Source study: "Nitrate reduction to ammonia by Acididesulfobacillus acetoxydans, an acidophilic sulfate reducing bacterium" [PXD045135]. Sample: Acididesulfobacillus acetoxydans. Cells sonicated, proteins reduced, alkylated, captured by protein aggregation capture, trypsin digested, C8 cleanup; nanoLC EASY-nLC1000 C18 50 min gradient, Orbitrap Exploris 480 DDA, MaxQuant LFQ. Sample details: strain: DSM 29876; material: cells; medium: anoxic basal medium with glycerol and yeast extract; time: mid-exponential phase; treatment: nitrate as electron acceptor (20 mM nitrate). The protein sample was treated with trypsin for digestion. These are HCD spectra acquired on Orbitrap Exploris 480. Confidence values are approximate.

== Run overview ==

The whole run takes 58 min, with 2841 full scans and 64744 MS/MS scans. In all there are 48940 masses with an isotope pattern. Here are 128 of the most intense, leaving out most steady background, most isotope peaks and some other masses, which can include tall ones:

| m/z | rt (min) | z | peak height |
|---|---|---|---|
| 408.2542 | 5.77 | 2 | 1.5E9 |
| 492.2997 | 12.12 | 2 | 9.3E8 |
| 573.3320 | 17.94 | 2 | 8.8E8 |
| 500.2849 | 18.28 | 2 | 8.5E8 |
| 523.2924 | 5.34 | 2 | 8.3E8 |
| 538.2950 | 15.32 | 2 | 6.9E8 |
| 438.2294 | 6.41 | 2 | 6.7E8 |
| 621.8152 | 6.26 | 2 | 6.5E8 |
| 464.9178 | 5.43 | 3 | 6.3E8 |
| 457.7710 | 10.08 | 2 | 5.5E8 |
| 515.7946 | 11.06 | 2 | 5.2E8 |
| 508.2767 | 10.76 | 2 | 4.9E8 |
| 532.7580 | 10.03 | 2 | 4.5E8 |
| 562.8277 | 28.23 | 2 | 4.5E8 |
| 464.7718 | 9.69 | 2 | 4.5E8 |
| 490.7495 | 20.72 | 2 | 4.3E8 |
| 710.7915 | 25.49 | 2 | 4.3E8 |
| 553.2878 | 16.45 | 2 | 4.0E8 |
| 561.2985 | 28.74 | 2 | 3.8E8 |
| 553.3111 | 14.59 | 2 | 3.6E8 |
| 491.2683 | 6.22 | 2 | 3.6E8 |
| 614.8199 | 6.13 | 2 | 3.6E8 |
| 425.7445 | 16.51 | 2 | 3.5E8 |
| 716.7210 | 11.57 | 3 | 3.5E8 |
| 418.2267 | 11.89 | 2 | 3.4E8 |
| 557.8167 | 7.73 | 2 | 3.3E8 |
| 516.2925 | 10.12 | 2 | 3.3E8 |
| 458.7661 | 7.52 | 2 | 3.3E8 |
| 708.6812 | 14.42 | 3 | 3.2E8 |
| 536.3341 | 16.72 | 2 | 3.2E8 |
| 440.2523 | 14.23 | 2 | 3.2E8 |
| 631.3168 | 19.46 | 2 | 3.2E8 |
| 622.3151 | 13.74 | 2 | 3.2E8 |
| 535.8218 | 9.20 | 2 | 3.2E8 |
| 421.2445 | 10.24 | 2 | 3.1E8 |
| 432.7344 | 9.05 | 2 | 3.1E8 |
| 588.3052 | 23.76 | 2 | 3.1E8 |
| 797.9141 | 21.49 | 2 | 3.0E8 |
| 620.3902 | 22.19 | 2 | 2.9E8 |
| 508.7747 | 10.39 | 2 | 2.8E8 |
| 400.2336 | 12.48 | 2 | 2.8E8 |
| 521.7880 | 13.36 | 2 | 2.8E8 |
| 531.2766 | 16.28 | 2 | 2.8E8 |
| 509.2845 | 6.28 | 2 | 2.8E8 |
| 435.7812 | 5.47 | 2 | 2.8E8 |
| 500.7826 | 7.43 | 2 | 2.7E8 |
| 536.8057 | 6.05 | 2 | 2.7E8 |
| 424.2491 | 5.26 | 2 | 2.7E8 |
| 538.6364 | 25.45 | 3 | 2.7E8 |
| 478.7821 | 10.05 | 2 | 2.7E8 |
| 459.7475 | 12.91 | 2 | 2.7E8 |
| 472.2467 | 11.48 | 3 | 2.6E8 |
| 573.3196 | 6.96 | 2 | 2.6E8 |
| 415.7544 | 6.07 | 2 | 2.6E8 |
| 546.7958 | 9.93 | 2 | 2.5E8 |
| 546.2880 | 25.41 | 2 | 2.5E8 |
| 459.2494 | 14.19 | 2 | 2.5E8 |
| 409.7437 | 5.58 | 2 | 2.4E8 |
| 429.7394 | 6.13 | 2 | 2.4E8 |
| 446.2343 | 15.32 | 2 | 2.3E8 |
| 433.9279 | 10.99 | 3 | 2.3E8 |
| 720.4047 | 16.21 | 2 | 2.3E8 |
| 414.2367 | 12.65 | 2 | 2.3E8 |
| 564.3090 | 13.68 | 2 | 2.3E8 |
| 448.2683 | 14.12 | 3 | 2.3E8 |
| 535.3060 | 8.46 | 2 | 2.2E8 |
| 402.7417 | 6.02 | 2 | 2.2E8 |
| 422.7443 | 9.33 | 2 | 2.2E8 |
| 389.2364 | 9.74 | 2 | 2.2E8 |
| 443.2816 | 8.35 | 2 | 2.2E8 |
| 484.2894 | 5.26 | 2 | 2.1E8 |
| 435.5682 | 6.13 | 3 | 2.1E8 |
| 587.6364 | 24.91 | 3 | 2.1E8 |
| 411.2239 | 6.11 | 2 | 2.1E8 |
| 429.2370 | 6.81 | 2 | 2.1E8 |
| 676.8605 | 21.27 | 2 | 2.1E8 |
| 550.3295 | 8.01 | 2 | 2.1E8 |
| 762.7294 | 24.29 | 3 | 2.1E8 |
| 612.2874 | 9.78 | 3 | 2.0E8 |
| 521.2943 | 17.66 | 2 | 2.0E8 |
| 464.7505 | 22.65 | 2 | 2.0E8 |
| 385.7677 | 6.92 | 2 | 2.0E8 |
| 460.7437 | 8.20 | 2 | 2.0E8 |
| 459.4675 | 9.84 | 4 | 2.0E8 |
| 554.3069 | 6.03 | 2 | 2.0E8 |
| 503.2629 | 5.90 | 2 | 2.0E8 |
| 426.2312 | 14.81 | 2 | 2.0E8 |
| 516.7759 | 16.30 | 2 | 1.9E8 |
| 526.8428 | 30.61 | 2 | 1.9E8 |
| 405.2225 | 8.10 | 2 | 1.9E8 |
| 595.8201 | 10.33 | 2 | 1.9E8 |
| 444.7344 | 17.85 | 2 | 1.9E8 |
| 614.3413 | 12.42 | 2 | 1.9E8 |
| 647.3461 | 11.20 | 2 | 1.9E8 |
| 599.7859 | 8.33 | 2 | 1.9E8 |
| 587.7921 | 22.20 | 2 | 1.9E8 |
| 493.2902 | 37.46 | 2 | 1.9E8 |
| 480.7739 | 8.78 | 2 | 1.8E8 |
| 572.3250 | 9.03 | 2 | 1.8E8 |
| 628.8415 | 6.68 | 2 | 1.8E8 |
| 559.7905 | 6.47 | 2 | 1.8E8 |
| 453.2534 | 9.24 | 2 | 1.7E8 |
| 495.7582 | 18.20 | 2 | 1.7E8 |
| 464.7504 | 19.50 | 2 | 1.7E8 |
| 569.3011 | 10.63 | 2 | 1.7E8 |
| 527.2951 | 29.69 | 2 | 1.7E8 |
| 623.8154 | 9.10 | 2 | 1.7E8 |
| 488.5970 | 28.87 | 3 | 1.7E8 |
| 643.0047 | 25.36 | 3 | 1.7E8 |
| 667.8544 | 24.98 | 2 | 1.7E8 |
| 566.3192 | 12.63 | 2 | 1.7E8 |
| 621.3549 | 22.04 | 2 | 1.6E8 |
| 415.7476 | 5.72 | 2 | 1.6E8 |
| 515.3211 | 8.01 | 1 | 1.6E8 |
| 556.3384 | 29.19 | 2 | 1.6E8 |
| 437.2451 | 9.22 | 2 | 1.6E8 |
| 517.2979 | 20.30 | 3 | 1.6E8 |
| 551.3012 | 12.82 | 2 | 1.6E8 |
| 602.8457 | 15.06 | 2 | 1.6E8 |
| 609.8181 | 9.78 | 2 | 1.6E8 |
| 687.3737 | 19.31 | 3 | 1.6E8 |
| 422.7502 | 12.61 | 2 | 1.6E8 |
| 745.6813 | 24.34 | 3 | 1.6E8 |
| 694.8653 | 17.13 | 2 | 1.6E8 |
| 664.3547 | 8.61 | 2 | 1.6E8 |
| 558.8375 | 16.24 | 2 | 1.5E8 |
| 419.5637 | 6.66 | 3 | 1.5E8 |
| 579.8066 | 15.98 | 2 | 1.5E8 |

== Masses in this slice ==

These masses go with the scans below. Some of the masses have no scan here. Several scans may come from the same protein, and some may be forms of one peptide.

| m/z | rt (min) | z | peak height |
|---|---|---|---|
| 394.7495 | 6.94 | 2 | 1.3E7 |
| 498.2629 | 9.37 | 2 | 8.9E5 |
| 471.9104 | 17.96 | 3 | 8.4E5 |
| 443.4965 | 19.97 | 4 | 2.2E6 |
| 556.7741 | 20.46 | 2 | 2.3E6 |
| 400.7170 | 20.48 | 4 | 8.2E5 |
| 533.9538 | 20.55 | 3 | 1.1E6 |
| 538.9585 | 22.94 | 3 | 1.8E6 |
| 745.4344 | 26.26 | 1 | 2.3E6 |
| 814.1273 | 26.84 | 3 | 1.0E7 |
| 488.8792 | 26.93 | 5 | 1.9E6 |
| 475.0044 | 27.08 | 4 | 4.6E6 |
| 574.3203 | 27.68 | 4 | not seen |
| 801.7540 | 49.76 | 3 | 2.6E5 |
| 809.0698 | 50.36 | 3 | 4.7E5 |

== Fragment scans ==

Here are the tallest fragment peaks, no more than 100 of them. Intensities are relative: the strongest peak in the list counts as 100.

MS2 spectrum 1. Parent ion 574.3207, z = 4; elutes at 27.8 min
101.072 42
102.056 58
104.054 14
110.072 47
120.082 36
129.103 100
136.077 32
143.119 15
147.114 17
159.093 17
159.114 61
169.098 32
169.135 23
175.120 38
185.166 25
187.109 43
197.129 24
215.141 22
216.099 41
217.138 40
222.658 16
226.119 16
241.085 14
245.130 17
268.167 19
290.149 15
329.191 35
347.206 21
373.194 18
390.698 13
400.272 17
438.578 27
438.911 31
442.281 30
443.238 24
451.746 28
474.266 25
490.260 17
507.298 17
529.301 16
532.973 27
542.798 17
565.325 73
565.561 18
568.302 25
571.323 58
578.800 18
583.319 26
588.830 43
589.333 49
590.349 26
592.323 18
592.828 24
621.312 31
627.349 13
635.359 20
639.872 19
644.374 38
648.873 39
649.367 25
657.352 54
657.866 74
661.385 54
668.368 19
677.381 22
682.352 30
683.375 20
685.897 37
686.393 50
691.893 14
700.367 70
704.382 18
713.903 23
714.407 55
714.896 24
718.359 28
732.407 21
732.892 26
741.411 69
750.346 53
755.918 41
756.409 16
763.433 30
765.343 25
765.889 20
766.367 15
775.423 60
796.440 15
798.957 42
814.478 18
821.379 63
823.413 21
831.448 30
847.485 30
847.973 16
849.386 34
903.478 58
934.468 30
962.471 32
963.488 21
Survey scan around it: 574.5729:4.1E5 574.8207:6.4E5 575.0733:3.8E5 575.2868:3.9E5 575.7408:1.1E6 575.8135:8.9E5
Rank 1: none found

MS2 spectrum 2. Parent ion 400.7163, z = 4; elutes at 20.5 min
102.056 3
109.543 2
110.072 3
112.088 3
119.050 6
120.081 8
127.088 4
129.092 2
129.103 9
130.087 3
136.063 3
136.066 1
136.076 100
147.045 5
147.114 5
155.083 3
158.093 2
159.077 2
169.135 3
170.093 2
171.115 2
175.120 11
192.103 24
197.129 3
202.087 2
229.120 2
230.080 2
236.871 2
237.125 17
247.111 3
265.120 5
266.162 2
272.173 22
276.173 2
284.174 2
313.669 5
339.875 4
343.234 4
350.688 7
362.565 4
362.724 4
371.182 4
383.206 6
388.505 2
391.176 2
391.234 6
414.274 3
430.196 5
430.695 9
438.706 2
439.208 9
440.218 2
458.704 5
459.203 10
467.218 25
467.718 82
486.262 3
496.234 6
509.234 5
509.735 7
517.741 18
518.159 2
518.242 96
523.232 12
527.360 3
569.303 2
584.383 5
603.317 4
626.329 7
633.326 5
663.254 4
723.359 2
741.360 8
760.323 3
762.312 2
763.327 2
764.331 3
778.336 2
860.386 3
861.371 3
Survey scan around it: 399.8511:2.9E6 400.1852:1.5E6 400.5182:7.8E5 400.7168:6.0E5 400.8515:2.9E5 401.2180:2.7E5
Rank 1: LFKVEEIDGGDLHK
How sure: 90%
Protein: Transposase (DEACI_3332, A0A8S0VY61)
Explained peaks:
102.056 imm. E
110.072 imm. H
120.081 imm. F
129.103 y1-H2O
130.087 y1-NH3
147.114 y1
266.162 y2-H2O
284.174 y2
313.669 y6^2+
371.182 y7^2+
569.303 y5
626.329 y6
741.360 y7

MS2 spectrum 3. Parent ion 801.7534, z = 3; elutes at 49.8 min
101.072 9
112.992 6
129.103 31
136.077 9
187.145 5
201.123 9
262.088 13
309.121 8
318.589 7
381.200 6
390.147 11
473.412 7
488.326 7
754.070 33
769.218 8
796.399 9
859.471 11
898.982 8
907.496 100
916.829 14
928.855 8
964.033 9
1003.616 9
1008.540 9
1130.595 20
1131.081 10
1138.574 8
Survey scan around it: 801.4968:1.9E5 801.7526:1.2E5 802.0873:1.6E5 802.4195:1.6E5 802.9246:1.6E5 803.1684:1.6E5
Rank 1: M[Oxidation]NQSLPPLEQLEEKFDSLLR
How sure: 90%
Protein: Nicotinate-nucleotide--dimethylbenzimidazole phosphoribosyltransferase (cobT, A0A8S0XBY8)
Explained peaks:
101.072 imm. Q
262.088 b2
390.147 b3
488.326 y4
898.982 y15-NH3^2+
907.496 y15^2+
964.033 y16^2+

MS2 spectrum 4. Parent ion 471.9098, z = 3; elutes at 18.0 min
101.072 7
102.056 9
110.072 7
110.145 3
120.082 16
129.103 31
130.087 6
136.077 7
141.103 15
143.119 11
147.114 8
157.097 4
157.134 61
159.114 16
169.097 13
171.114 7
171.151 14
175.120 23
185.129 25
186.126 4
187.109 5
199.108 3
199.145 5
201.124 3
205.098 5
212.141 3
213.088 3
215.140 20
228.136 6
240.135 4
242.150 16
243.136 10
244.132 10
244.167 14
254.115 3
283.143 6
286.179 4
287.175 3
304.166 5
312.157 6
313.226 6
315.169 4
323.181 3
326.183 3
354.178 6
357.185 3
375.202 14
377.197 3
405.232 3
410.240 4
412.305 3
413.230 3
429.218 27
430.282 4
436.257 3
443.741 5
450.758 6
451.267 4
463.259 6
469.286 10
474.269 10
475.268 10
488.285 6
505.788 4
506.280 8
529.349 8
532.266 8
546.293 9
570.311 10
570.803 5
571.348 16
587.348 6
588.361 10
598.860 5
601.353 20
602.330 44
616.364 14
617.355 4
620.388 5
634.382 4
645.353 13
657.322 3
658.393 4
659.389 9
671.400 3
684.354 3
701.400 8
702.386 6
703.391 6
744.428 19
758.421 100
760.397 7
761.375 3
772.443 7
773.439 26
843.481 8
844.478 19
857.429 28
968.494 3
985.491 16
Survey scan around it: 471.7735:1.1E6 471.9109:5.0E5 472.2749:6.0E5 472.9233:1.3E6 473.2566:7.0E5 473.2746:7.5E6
Rank 1: LESVGAPDIGHYR
How sure: 98%
Protein: Aldolase-type TIM barrel (DEACI_0159, A0A8S0W9T1)
Explained peaks:
102.056 imm. E
110.072 imm. H
136.077 imm. Y
175.120 y1
215.140 a2
243.136 b2
312.157 b3-H2O
323.181 y5^2+
429.218 y7^2+
532.266 y4
645.353 y5
857.429 y7
985.491 y9
Likely co-fragmented peptide: ALGVNLAER (2+, m/z 471.77): b2 185.129, b3 242.150, y2 304.166, y3 375.202, y4 488.285, y5 602.330, y6 701.400, y7 758.421

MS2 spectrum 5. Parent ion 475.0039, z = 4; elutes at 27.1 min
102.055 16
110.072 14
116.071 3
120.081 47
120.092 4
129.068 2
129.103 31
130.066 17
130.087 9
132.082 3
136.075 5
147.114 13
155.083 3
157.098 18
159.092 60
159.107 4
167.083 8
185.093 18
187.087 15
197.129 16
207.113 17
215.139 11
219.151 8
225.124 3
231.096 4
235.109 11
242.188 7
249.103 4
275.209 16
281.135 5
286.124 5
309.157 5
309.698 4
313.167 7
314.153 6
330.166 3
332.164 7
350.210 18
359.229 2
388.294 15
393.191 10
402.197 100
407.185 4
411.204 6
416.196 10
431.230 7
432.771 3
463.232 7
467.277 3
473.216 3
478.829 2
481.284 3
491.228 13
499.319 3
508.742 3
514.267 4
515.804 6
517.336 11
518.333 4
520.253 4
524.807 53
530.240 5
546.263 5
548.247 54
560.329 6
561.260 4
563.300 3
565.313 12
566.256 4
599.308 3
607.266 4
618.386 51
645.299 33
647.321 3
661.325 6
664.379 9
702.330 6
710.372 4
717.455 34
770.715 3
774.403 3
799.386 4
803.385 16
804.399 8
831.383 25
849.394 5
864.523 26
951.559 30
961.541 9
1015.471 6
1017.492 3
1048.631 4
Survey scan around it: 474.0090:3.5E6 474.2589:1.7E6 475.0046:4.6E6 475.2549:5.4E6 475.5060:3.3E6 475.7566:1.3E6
Rank 1: no peptide assigned

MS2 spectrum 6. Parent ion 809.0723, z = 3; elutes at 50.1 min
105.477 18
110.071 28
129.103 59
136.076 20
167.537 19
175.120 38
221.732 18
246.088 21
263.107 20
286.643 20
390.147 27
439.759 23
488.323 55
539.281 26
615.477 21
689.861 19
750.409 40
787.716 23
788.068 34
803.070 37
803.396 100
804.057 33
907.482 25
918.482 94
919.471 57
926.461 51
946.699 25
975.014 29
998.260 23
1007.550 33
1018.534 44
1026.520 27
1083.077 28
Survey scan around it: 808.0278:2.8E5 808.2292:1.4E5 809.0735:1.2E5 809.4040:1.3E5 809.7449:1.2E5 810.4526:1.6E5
Rank 1: M[Oxidation]NQSLPPLEQLEEKFDSLLR with a sodium ion in place of a proton (+21.982 Da); the site is not settled
How sure: 40%
Protein: Nicotinate-nucleotide--dimethylbenzimidazole phosphoribosyltransferase (cobT, A0A8S0XBY8), if the peptide is right
Explained peaks:
175.120 y1
390.147 b3
439.759 y7^2+
488.323 y4
750.409 y6
803.070 prec-H2O^3+
803.396 prec-NH3^3+
918.482 y15^2+
975.014 y16^2+
1007.550 y8
1018.534 y17^2+

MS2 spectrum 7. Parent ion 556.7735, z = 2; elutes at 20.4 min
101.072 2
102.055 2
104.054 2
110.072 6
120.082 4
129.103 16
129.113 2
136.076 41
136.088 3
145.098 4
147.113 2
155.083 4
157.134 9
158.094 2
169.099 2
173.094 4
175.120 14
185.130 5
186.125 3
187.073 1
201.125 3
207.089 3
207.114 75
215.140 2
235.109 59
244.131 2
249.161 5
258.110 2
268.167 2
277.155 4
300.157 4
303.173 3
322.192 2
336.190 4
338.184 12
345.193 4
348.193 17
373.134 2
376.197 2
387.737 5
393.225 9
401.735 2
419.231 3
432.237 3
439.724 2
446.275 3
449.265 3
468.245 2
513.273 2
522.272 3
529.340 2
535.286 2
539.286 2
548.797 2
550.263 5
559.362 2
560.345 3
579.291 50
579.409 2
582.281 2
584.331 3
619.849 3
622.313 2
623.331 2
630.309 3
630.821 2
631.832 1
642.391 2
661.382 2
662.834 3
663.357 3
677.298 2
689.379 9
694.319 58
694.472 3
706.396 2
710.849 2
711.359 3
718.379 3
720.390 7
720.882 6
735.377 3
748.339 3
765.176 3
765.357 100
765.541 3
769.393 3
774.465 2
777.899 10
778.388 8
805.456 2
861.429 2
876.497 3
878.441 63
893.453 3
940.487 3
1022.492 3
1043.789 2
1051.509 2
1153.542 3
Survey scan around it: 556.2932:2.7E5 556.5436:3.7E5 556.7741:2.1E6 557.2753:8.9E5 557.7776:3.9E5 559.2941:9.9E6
Rank 1: AYLADGEAFR
How sure: 99%
Protein: Aldolase-type TIM barrel (DEACI_0159, A0A8S0W9T1)
Explained peaks:
102.055 imm. E
120.082 imm. F
129.113 imm. R
136.076 imm. Y
157.134 LA-CO internal
158.094 y1-NH3
175.120 y1
185.130 LA internal
187.073 AD internal
207.114 a2
235.109 b2
249.161 YL-CO internal
258.110 GEA internal
277.155 YL internal
300.157 LAD internal
322.192 y2
348.193 b3
376.197 y3-NH3
393.225 y3
419.231 b4
439.724 y8^2+
522.272 y4
579.291 y5
677.298 y6-NH3
694.319 y6
765.357 y7
878.441 y8
Likely co-fragmented peptide: RQFKEIPGIMEGTGKPDYR (4+, m/z 556.29): y2 338.184, b3 432.237, y4 550.263, b5 689.379, y6 735.377, y8 893.453, y9 1022.492, y10 1153.542

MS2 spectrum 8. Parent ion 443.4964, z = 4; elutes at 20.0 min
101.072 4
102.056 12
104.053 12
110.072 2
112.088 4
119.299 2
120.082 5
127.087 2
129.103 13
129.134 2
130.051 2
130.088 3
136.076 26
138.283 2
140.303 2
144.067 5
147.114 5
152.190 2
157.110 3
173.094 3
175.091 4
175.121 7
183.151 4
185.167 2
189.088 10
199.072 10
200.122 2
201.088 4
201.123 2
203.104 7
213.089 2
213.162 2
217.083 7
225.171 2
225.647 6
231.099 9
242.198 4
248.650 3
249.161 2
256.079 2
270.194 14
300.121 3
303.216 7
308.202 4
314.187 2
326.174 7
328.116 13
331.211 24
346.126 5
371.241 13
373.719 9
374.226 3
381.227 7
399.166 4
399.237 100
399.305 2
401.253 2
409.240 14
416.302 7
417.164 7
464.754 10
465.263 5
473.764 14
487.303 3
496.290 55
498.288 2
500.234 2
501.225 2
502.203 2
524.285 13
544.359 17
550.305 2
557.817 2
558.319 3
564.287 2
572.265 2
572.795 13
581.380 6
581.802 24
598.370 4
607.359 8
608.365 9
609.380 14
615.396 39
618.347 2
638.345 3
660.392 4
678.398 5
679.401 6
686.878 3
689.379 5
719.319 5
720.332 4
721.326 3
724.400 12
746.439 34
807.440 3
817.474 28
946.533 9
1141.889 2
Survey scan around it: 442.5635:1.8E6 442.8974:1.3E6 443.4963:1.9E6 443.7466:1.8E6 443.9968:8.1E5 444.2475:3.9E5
Rank 1: RIEPLDTEAMAQIRK
How sure: 99%
Protein: Nicotinate-nucleotide--dimethylbenzimidazole phosphoribosyltransferase (cobT, A0A8S0XBY8)
Explained peaks:
101.072 imm. Q
102.056 imm. E
104.053 imm. M
112.088 imm. R-NH3
127.087 b2-NH3^2+
129.103 y1-H2O
130.088 y1-NH3
147.114 y1
173.094 EA-CO internal
189.088 DT-CO internal
199.072 DT-H2O internal
200.122 b3^2+
201.088 EA internal
203.104 TE-CO internal
213.089 TE-H2O internal
217.083 DT internal
231.099 TE internal
242.198 a2
248.650 b4^2+
270.194 b2
303.216 y2
308.202 y5^2+
326.174 PLD internal
328.116 DTE-H2O internal
346.126 DTE internal
371.241 a3
373.719 y6^2+
381.227 b3-H2O
399.237 b3
409.240 y7^2+
416.302 y3
417.164 DTEA internal
464.754 y8-H2O^2+
473.764 y8^2+
496.290 b4
524.285 y9^2+
544.359 y4
572.795 y10-H2O^2+
581.380 a5
581.802 y10^2+
598.370 y5-NH3
609.380 b5
615.396 y5
638.345 y11^2+
686.878 y12^2+
724.400 b6
746.439 y6
807.440 b7-H2O
817.474 y7
946.533 y8

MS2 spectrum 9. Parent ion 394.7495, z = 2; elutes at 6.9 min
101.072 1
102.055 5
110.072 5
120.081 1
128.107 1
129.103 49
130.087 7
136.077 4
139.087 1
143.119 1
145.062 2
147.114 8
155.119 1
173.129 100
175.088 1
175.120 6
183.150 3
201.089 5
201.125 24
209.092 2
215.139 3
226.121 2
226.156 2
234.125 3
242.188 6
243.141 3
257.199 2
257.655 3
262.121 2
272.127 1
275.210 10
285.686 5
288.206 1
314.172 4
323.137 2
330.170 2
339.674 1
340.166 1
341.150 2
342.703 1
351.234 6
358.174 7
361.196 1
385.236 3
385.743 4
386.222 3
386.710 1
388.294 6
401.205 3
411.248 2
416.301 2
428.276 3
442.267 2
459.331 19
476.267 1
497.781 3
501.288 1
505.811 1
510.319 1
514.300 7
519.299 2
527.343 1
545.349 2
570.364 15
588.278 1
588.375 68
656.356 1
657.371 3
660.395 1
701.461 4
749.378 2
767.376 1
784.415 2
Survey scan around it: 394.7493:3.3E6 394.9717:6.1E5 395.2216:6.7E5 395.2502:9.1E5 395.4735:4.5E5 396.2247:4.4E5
Rank 1: SLEALKK
How sure: 99%
Protein: Pyrrolidone-carboxylate peptidase (pcp, A0A8S0WKR0)
Explained peaks:
102.055 imm. E
129.103 y1-H2O
130.087 y1-NH3
147.114 y1
173.129 a2
201.089 EA internal
201.125 b2
242.188 LK internal
257.199 y2-H2O
275.210 y2
285.686 y5-H2O^2+
314.172 LEA internal
330.170 b3
351.234 y6^2+
385.743 prec-H2O^2+
388.294 y3
401.205 b4
442.267 EALK internal
459.331 y4
570.364 y5-H2O
588.375 y5
701.461 y6

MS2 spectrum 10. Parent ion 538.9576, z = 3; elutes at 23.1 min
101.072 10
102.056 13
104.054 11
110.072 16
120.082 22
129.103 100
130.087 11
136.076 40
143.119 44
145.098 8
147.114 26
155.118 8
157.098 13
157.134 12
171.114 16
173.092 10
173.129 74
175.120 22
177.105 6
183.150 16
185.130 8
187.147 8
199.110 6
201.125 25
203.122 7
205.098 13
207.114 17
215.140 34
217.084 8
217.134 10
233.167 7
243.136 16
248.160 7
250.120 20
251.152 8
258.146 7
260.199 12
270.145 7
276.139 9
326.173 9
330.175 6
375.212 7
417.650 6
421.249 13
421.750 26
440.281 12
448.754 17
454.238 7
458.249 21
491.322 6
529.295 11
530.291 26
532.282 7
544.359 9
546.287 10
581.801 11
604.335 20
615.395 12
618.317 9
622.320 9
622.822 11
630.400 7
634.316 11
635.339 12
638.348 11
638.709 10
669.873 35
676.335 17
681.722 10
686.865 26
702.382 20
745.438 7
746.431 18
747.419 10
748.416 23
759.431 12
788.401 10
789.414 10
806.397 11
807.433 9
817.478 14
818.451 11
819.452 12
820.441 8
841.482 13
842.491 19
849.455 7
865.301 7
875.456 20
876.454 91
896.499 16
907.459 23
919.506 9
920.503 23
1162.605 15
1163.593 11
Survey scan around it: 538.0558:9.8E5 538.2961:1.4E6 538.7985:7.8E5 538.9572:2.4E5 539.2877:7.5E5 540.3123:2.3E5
Relative to scan 8, this peptide measures about 156.11 Da lighter. Recurring here: scan 8's y1, y4, y5, y6, y7, y10^2+, y11^2+ and y12^2+. Shifted by that mass: that scan's b3 to 243.136 (b2 here).
Rank 1: IEPLDTEAMAQIRK
How sure: 90%
Protein: Nicotinate-nucleotide--dimethylbenzimidazole phosphoribosyltransferase (cobT, A0A8S0XBY8)
Explained peaks:
101.072 imm. Q
102.056 imm. E
104.054 imm. M
129.103 y1-H2O
130.087 y1-NH3
147.114 y1
215.140 a2
243.136 b2
458.249 y12^3+
544.359 y4
581.801 y10^2+
615.395 y5
638.348 y11^2+
686.865 y12^2+
746.431 y6
817.478 y7
1162.605 y10

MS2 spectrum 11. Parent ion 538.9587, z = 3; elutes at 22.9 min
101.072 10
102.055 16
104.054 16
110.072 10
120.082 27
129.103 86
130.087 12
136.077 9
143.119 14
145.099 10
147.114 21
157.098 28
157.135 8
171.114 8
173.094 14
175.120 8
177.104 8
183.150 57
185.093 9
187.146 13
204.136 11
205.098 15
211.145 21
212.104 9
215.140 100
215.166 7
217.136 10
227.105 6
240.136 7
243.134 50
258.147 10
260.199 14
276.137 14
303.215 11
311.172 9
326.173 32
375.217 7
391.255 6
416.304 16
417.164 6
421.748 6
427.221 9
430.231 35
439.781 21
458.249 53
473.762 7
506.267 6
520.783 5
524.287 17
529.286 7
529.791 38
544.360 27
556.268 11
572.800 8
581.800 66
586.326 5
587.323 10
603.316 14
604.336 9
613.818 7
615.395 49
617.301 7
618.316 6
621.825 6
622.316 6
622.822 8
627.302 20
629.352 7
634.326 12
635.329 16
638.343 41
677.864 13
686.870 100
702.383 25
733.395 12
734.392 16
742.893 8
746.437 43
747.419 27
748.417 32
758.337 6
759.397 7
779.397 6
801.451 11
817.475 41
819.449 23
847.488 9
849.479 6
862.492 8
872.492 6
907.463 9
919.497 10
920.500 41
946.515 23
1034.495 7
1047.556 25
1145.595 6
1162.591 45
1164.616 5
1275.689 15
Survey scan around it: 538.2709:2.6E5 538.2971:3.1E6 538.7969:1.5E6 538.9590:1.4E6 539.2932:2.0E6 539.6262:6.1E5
Same precursor as scan 10 and at about the same time. Shared peaks include scan 10's y5, y6, y7, y10, y10^2+, y11^2+, y12^2+ and y12^3+.
Rank 1: IEPLDTEAMAQIRK
How sure: 99%
Protein: Nicotinate-nucleotide--dimethylbenzimidazole phosphoribosyltransferase (cobT, A0A8S0XBY8)
Explained peaks:
101.072 imm. Q
102.055 imm. E
104.054 imm. M
129.103 y1-H2O
130.087 y1-NH3
147.114 y1
215.140 a2
243.134 b2
303.215 y2
326.173 PLD internal
416.304 y3
417.164 DTEA internal
427.221 PLDT internal
458.249 y12^3+
473.762 y8^2+
524.287 y9^2+
544.360 y4
556.268 PLDTE internal
572.800 y10-H2O^2+
581.800 y10^2+
615.395 y5
627.302 PLDTEA internal
638.343 y11^2+
677.864 y12-H2O^2+
686.870 y12^2+
746.437 y6
817.475 y7
946.515 y8
1047.556 y9
1162.591 y10
1275.689 y11
Likely co-fragmented peptide: GFAVVAEEVR (2+, m/z 538.79): y1 175.120, b2 205.098, b3 276.137, y5 603.316, y6 702.383, y7 801.451, y8 872.492

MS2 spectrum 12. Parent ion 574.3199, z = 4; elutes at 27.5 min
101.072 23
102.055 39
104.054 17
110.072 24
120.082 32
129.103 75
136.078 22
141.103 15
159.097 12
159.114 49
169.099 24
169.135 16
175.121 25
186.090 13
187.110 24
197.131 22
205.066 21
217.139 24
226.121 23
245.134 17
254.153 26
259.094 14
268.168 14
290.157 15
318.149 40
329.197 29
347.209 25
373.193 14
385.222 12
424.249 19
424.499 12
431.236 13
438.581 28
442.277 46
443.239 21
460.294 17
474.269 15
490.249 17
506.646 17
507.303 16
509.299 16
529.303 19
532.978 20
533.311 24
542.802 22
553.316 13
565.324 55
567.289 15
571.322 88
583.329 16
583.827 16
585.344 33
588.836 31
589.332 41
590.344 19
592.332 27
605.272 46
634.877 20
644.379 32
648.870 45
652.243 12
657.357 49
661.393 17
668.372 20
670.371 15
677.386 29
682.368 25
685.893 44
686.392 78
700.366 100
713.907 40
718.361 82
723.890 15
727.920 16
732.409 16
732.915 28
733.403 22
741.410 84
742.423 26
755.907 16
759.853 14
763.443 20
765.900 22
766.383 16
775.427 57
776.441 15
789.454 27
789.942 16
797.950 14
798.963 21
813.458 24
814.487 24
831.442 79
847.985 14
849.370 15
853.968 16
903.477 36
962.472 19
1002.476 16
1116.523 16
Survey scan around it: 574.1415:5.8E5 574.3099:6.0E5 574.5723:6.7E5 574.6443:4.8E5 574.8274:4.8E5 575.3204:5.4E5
Rank 1: none found

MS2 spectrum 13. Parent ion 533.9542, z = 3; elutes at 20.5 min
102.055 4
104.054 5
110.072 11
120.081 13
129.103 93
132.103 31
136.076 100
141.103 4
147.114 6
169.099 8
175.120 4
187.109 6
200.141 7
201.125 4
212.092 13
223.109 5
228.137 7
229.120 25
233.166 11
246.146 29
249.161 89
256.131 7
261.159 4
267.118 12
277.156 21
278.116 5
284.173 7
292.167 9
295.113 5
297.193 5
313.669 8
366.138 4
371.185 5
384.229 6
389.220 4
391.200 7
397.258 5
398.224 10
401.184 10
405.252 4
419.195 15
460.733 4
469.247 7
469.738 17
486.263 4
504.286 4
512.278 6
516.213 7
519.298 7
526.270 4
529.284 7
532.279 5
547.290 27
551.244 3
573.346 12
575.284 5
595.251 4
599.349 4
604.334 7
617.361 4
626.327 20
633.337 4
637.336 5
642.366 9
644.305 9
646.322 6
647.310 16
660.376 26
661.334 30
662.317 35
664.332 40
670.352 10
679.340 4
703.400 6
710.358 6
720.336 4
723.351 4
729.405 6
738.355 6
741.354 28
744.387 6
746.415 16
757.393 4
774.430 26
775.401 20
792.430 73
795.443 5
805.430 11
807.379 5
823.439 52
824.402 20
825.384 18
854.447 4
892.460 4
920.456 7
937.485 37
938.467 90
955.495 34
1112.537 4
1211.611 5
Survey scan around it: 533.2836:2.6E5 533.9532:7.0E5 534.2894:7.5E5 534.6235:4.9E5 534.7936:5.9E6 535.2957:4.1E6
Same neutral mass as scan 2, in a different charge state and at about the same time. The peaks in common include that scan's y1, y2, y6, y6^2+, y7 and y7^2+.
Rank 1: LFKVEEIDGGDLHK
How sure: 90%
Protein: Transposase (DEACI_3332, A0A8S0VY61)
Explained peaks:
102.055 imm. E
110.072 imm. H
120.081 imm. F
129.103 y1-H2O
147.114 y1
233.166 a2
261.159 b2
284.173 y2
313.669 y6^2+
371.185 y7^2+
397.258 y3
512.278 y4
599.349 b5-H2O
617.361 b5
626.327 y6
661.334 y12-H2O^2+
670.352 y12^2+
723.351 y7-H2O
741.354 y7
746.415 b6
854.447 y8
1112.537 y10
1211.611 y11
Likely co-fragmented peptide: LYKPASYNL (2+, m/z 534.80): y1 132.103, y2 246.146, b2 277.156, b3 405.252, b5 573.346, b6 660.376, y6 664.332, y7 792.430, b7 823.439, b8 937.485, y8 955.495

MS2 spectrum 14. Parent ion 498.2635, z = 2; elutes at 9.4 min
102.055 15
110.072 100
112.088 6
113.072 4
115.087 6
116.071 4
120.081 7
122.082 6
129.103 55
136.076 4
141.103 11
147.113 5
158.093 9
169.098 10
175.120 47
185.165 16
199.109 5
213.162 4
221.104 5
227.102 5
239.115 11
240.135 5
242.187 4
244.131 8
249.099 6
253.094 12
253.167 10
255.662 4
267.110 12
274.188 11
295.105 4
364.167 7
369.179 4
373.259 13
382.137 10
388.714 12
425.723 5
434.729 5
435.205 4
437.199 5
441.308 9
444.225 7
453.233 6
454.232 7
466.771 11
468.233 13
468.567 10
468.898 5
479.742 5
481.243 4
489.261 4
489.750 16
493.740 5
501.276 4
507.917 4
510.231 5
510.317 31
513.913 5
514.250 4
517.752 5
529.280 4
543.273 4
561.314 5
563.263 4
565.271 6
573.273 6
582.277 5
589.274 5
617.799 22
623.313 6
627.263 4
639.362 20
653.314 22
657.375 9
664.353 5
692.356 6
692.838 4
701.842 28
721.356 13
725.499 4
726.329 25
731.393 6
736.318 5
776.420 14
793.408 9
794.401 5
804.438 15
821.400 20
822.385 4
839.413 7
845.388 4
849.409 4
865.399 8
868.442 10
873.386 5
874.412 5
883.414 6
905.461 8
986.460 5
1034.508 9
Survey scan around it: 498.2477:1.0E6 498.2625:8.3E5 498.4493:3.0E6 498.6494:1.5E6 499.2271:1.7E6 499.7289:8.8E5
Rank 1: LRYQMER
How sure: 99%
Protein: Transposase (DEACI_3332, A0A8S0VY61)
Explained peaks:
102.055 imm. E
112.088 imm. R-NH3
136.076 imm. Y
158.093 y1-NH3
175.120 y1
253.167 b2-NH3
435.205 y3
489.261 prec-H2O^2+
489.750 prec-NH3^2+
561.314 b4
563.263 y4
692.356 b5
726.329 y5
793.408 a6
821.400 b6
865.399 y6-NH3
Likely co-fragmented peptide: VLKDHEPEHPAAEEEHEHVVR (5+, m/z 498.25): b2 213.162, y2 274.188, y3 373.259, y4 510.317, y5 639.362, y6 776.420, y7 905.461, y8 1034.508

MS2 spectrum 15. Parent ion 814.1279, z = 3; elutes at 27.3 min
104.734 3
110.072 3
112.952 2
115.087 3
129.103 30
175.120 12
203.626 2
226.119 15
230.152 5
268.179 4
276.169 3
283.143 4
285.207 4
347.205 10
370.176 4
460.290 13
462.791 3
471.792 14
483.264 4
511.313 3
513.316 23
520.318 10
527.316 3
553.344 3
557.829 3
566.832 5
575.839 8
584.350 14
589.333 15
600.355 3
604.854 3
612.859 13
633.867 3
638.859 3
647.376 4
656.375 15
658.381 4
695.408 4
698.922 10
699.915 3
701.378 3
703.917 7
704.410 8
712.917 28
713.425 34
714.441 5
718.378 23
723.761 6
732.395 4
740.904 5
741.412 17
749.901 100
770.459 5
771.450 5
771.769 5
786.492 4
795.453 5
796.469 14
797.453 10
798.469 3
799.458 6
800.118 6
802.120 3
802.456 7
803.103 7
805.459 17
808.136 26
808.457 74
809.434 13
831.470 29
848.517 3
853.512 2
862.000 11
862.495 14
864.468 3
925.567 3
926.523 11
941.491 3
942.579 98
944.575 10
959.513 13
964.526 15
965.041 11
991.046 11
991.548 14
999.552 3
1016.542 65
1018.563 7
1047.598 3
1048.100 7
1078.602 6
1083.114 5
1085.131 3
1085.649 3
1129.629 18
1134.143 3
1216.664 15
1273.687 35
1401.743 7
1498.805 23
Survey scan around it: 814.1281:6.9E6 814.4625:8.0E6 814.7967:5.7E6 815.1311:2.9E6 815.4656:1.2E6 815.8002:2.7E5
Rank 1: KRLDSLTKPQGSLGQLEEIATR
How sure: 99%
Protein: Nicotinate-nucleotide--dimethylbenzimidazole phosphoribosyltransferase (cobT, A0A8S0XBY8)
Explained peaks:
175.120 y1
226.119 PQ internal
230.152 TK internal
268.179 b2-NH3
276.169 y2
283.143 PQG internal
285.207 b2
347.205 y3
370.176 PQGS internal
460.290 y4
462.791 b8-H2O^2+
471.792 b8^2+
511.313 b9-H2O^2+
513.316 b4
520.318 b9^2+
575.839 b10-NH3^2+
584.350 b10^2+
589.333 y5
600.355 b5
612.859 b11^2+
647.376 b12-H2O^2+
656.375 b12^2+
701.378 y13^2+
703.917 b13-H2O^2+
704.410 b13-NH3^2+
712.917 b13^2+
713.425 b6
718.378 y6
740.904 y14-H2O^2+
749.901 y14^2+
796.469 b7-H2O
797.453 b7-NH3
805.459 b15^2+
808.136 prec-H2O^3+
808.457 prec-NH3^3+
831.470 y7
862.000 b16^2+
862.495 b16^2+ M+1
864.468 y16^2+
926.523 b17^2+
942.579 b8
959.513 y8
964.526 y18^2+
991.046 b18^2+
991.548 b18^2+ M+1
1016.542 y9
1047.598 b19^2+
1048.100 b19^2+ M+1
1078.602 y20^2+
1083.114 b20^2+
1129.629 y10
1216.664 y11
1273.687 y12
1401.743 y13
1498.805 y14

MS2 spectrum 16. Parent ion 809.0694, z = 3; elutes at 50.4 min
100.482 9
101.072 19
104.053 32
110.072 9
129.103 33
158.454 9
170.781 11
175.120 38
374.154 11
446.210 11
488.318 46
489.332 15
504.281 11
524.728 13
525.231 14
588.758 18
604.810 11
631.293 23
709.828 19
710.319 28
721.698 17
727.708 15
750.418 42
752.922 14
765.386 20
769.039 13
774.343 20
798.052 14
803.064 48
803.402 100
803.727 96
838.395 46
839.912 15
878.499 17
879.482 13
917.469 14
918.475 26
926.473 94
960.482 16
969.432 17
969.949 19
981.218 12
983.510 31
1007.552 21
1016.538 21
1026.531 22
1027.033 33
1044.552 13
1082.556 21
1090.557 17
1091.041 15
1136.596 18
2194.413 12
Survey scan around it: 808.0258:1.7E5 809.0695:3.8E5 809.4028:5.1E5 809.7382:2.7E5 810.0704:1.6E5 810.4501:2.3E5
Rank 1: MNQSLPPLEQLEEKFDSLLR plus a calcium ion in place of two protons (+37.947 Da), site not determined
How sure: 40%
Protein: Nicotinate-nucleotide--dimethylbenzimidazole phosphoribosyltransferase (cobT, A0A8S0XBY8), if the peptide is right
Explained peaks:
101.072 imm. Q
104.053 imm. M
175.120 y1
374.154 b3
488.318 y4
504.281 y8^2+
750.418 y6
765.386 y19^3+
803.064 prec-H2O^3+
803.402 prec-NH3^3+
838.395 b14^2+
878.499 y7
917.469 y15-H2O^2+
926.473 y15^2+
969.432 b16^2+
1007.552 y8
1026.531 y17^2+
1027.033 y17^2+ M+1
1090.557 y18^2+
1136.596 y9

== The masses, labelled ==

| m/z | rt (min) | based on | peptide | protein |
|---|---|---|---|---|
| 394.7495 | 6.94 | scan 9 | SLEALKK | pcp |
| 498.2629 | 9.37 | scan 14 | LRYQMER | Transposase (A0A8S0VY61) |
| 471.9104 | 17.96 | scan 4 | LESVGAPDIGHYR | Aldolase-type TIM barrel (A0A8S0W9T1) |
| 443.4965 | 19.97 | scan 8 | RIEPLDTEAMAQIRK | cobT |
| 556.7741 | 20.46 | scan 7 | AYLADGEAFR | Aldolase-type TIM barrel (A0A8S0W9T1) |
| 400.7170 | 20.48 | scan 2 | LFKVEEIDGGDLHK | Transposase (A0A8S0VY61) |
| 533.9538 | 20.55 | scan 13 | LFKVEEIDGGDLHK | Transposase (A0A8S0VY61) |
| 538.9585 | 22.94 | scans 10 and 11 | IEPLDTEAMAQIRK | cobT |
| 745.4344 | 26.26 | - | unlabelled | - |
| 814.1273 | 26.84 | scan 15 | KRLDSLTKPQGSLGQLEEIATR | cobT |
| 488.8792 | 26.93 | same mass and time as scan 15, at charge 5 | KRLDSLTKPQGSLGQLEEIATR | cobT |
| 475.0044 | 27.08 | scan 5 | unlabelled | - |
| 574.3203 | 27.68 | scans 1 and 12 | unlabelled | - |
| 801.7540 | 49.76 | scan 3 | M[Oxidation]NQSLPPLEQLEEKFDSLLR | cobT |
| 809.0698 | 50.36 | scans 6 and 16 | MNQSLPPLEQLEEKFDSLLR with a calcium ion in place of two protons (+37.947 Da) (unlocalised) (only a guess) | cobT, if the peptide is right |

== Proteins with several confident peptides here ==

- Scans 2, 13 and 14: 2 peptides of Transposase (DEACI_3332, A0A8S0VY61). These scans cover residues 186-192 and 225-238 of its 334 residues.
- Scans 3, 8, 10, 11 and 15: 4 peptides of Nicotinate-nucleotide--dimethylbenzimidazole phosphoribosyltransferase (cobT, A0A8S0XBY8). These scans cover residues 1-56 of its 362 residues. Scans 6 and 16 may belong here too.
- Scans 4 and 7: 2 peptides of Aldolase-type TIM barrel (DEACI_0159, A0A8S0W9T1). These scans cover residues 258-270 and 308-317 of its 370 residues.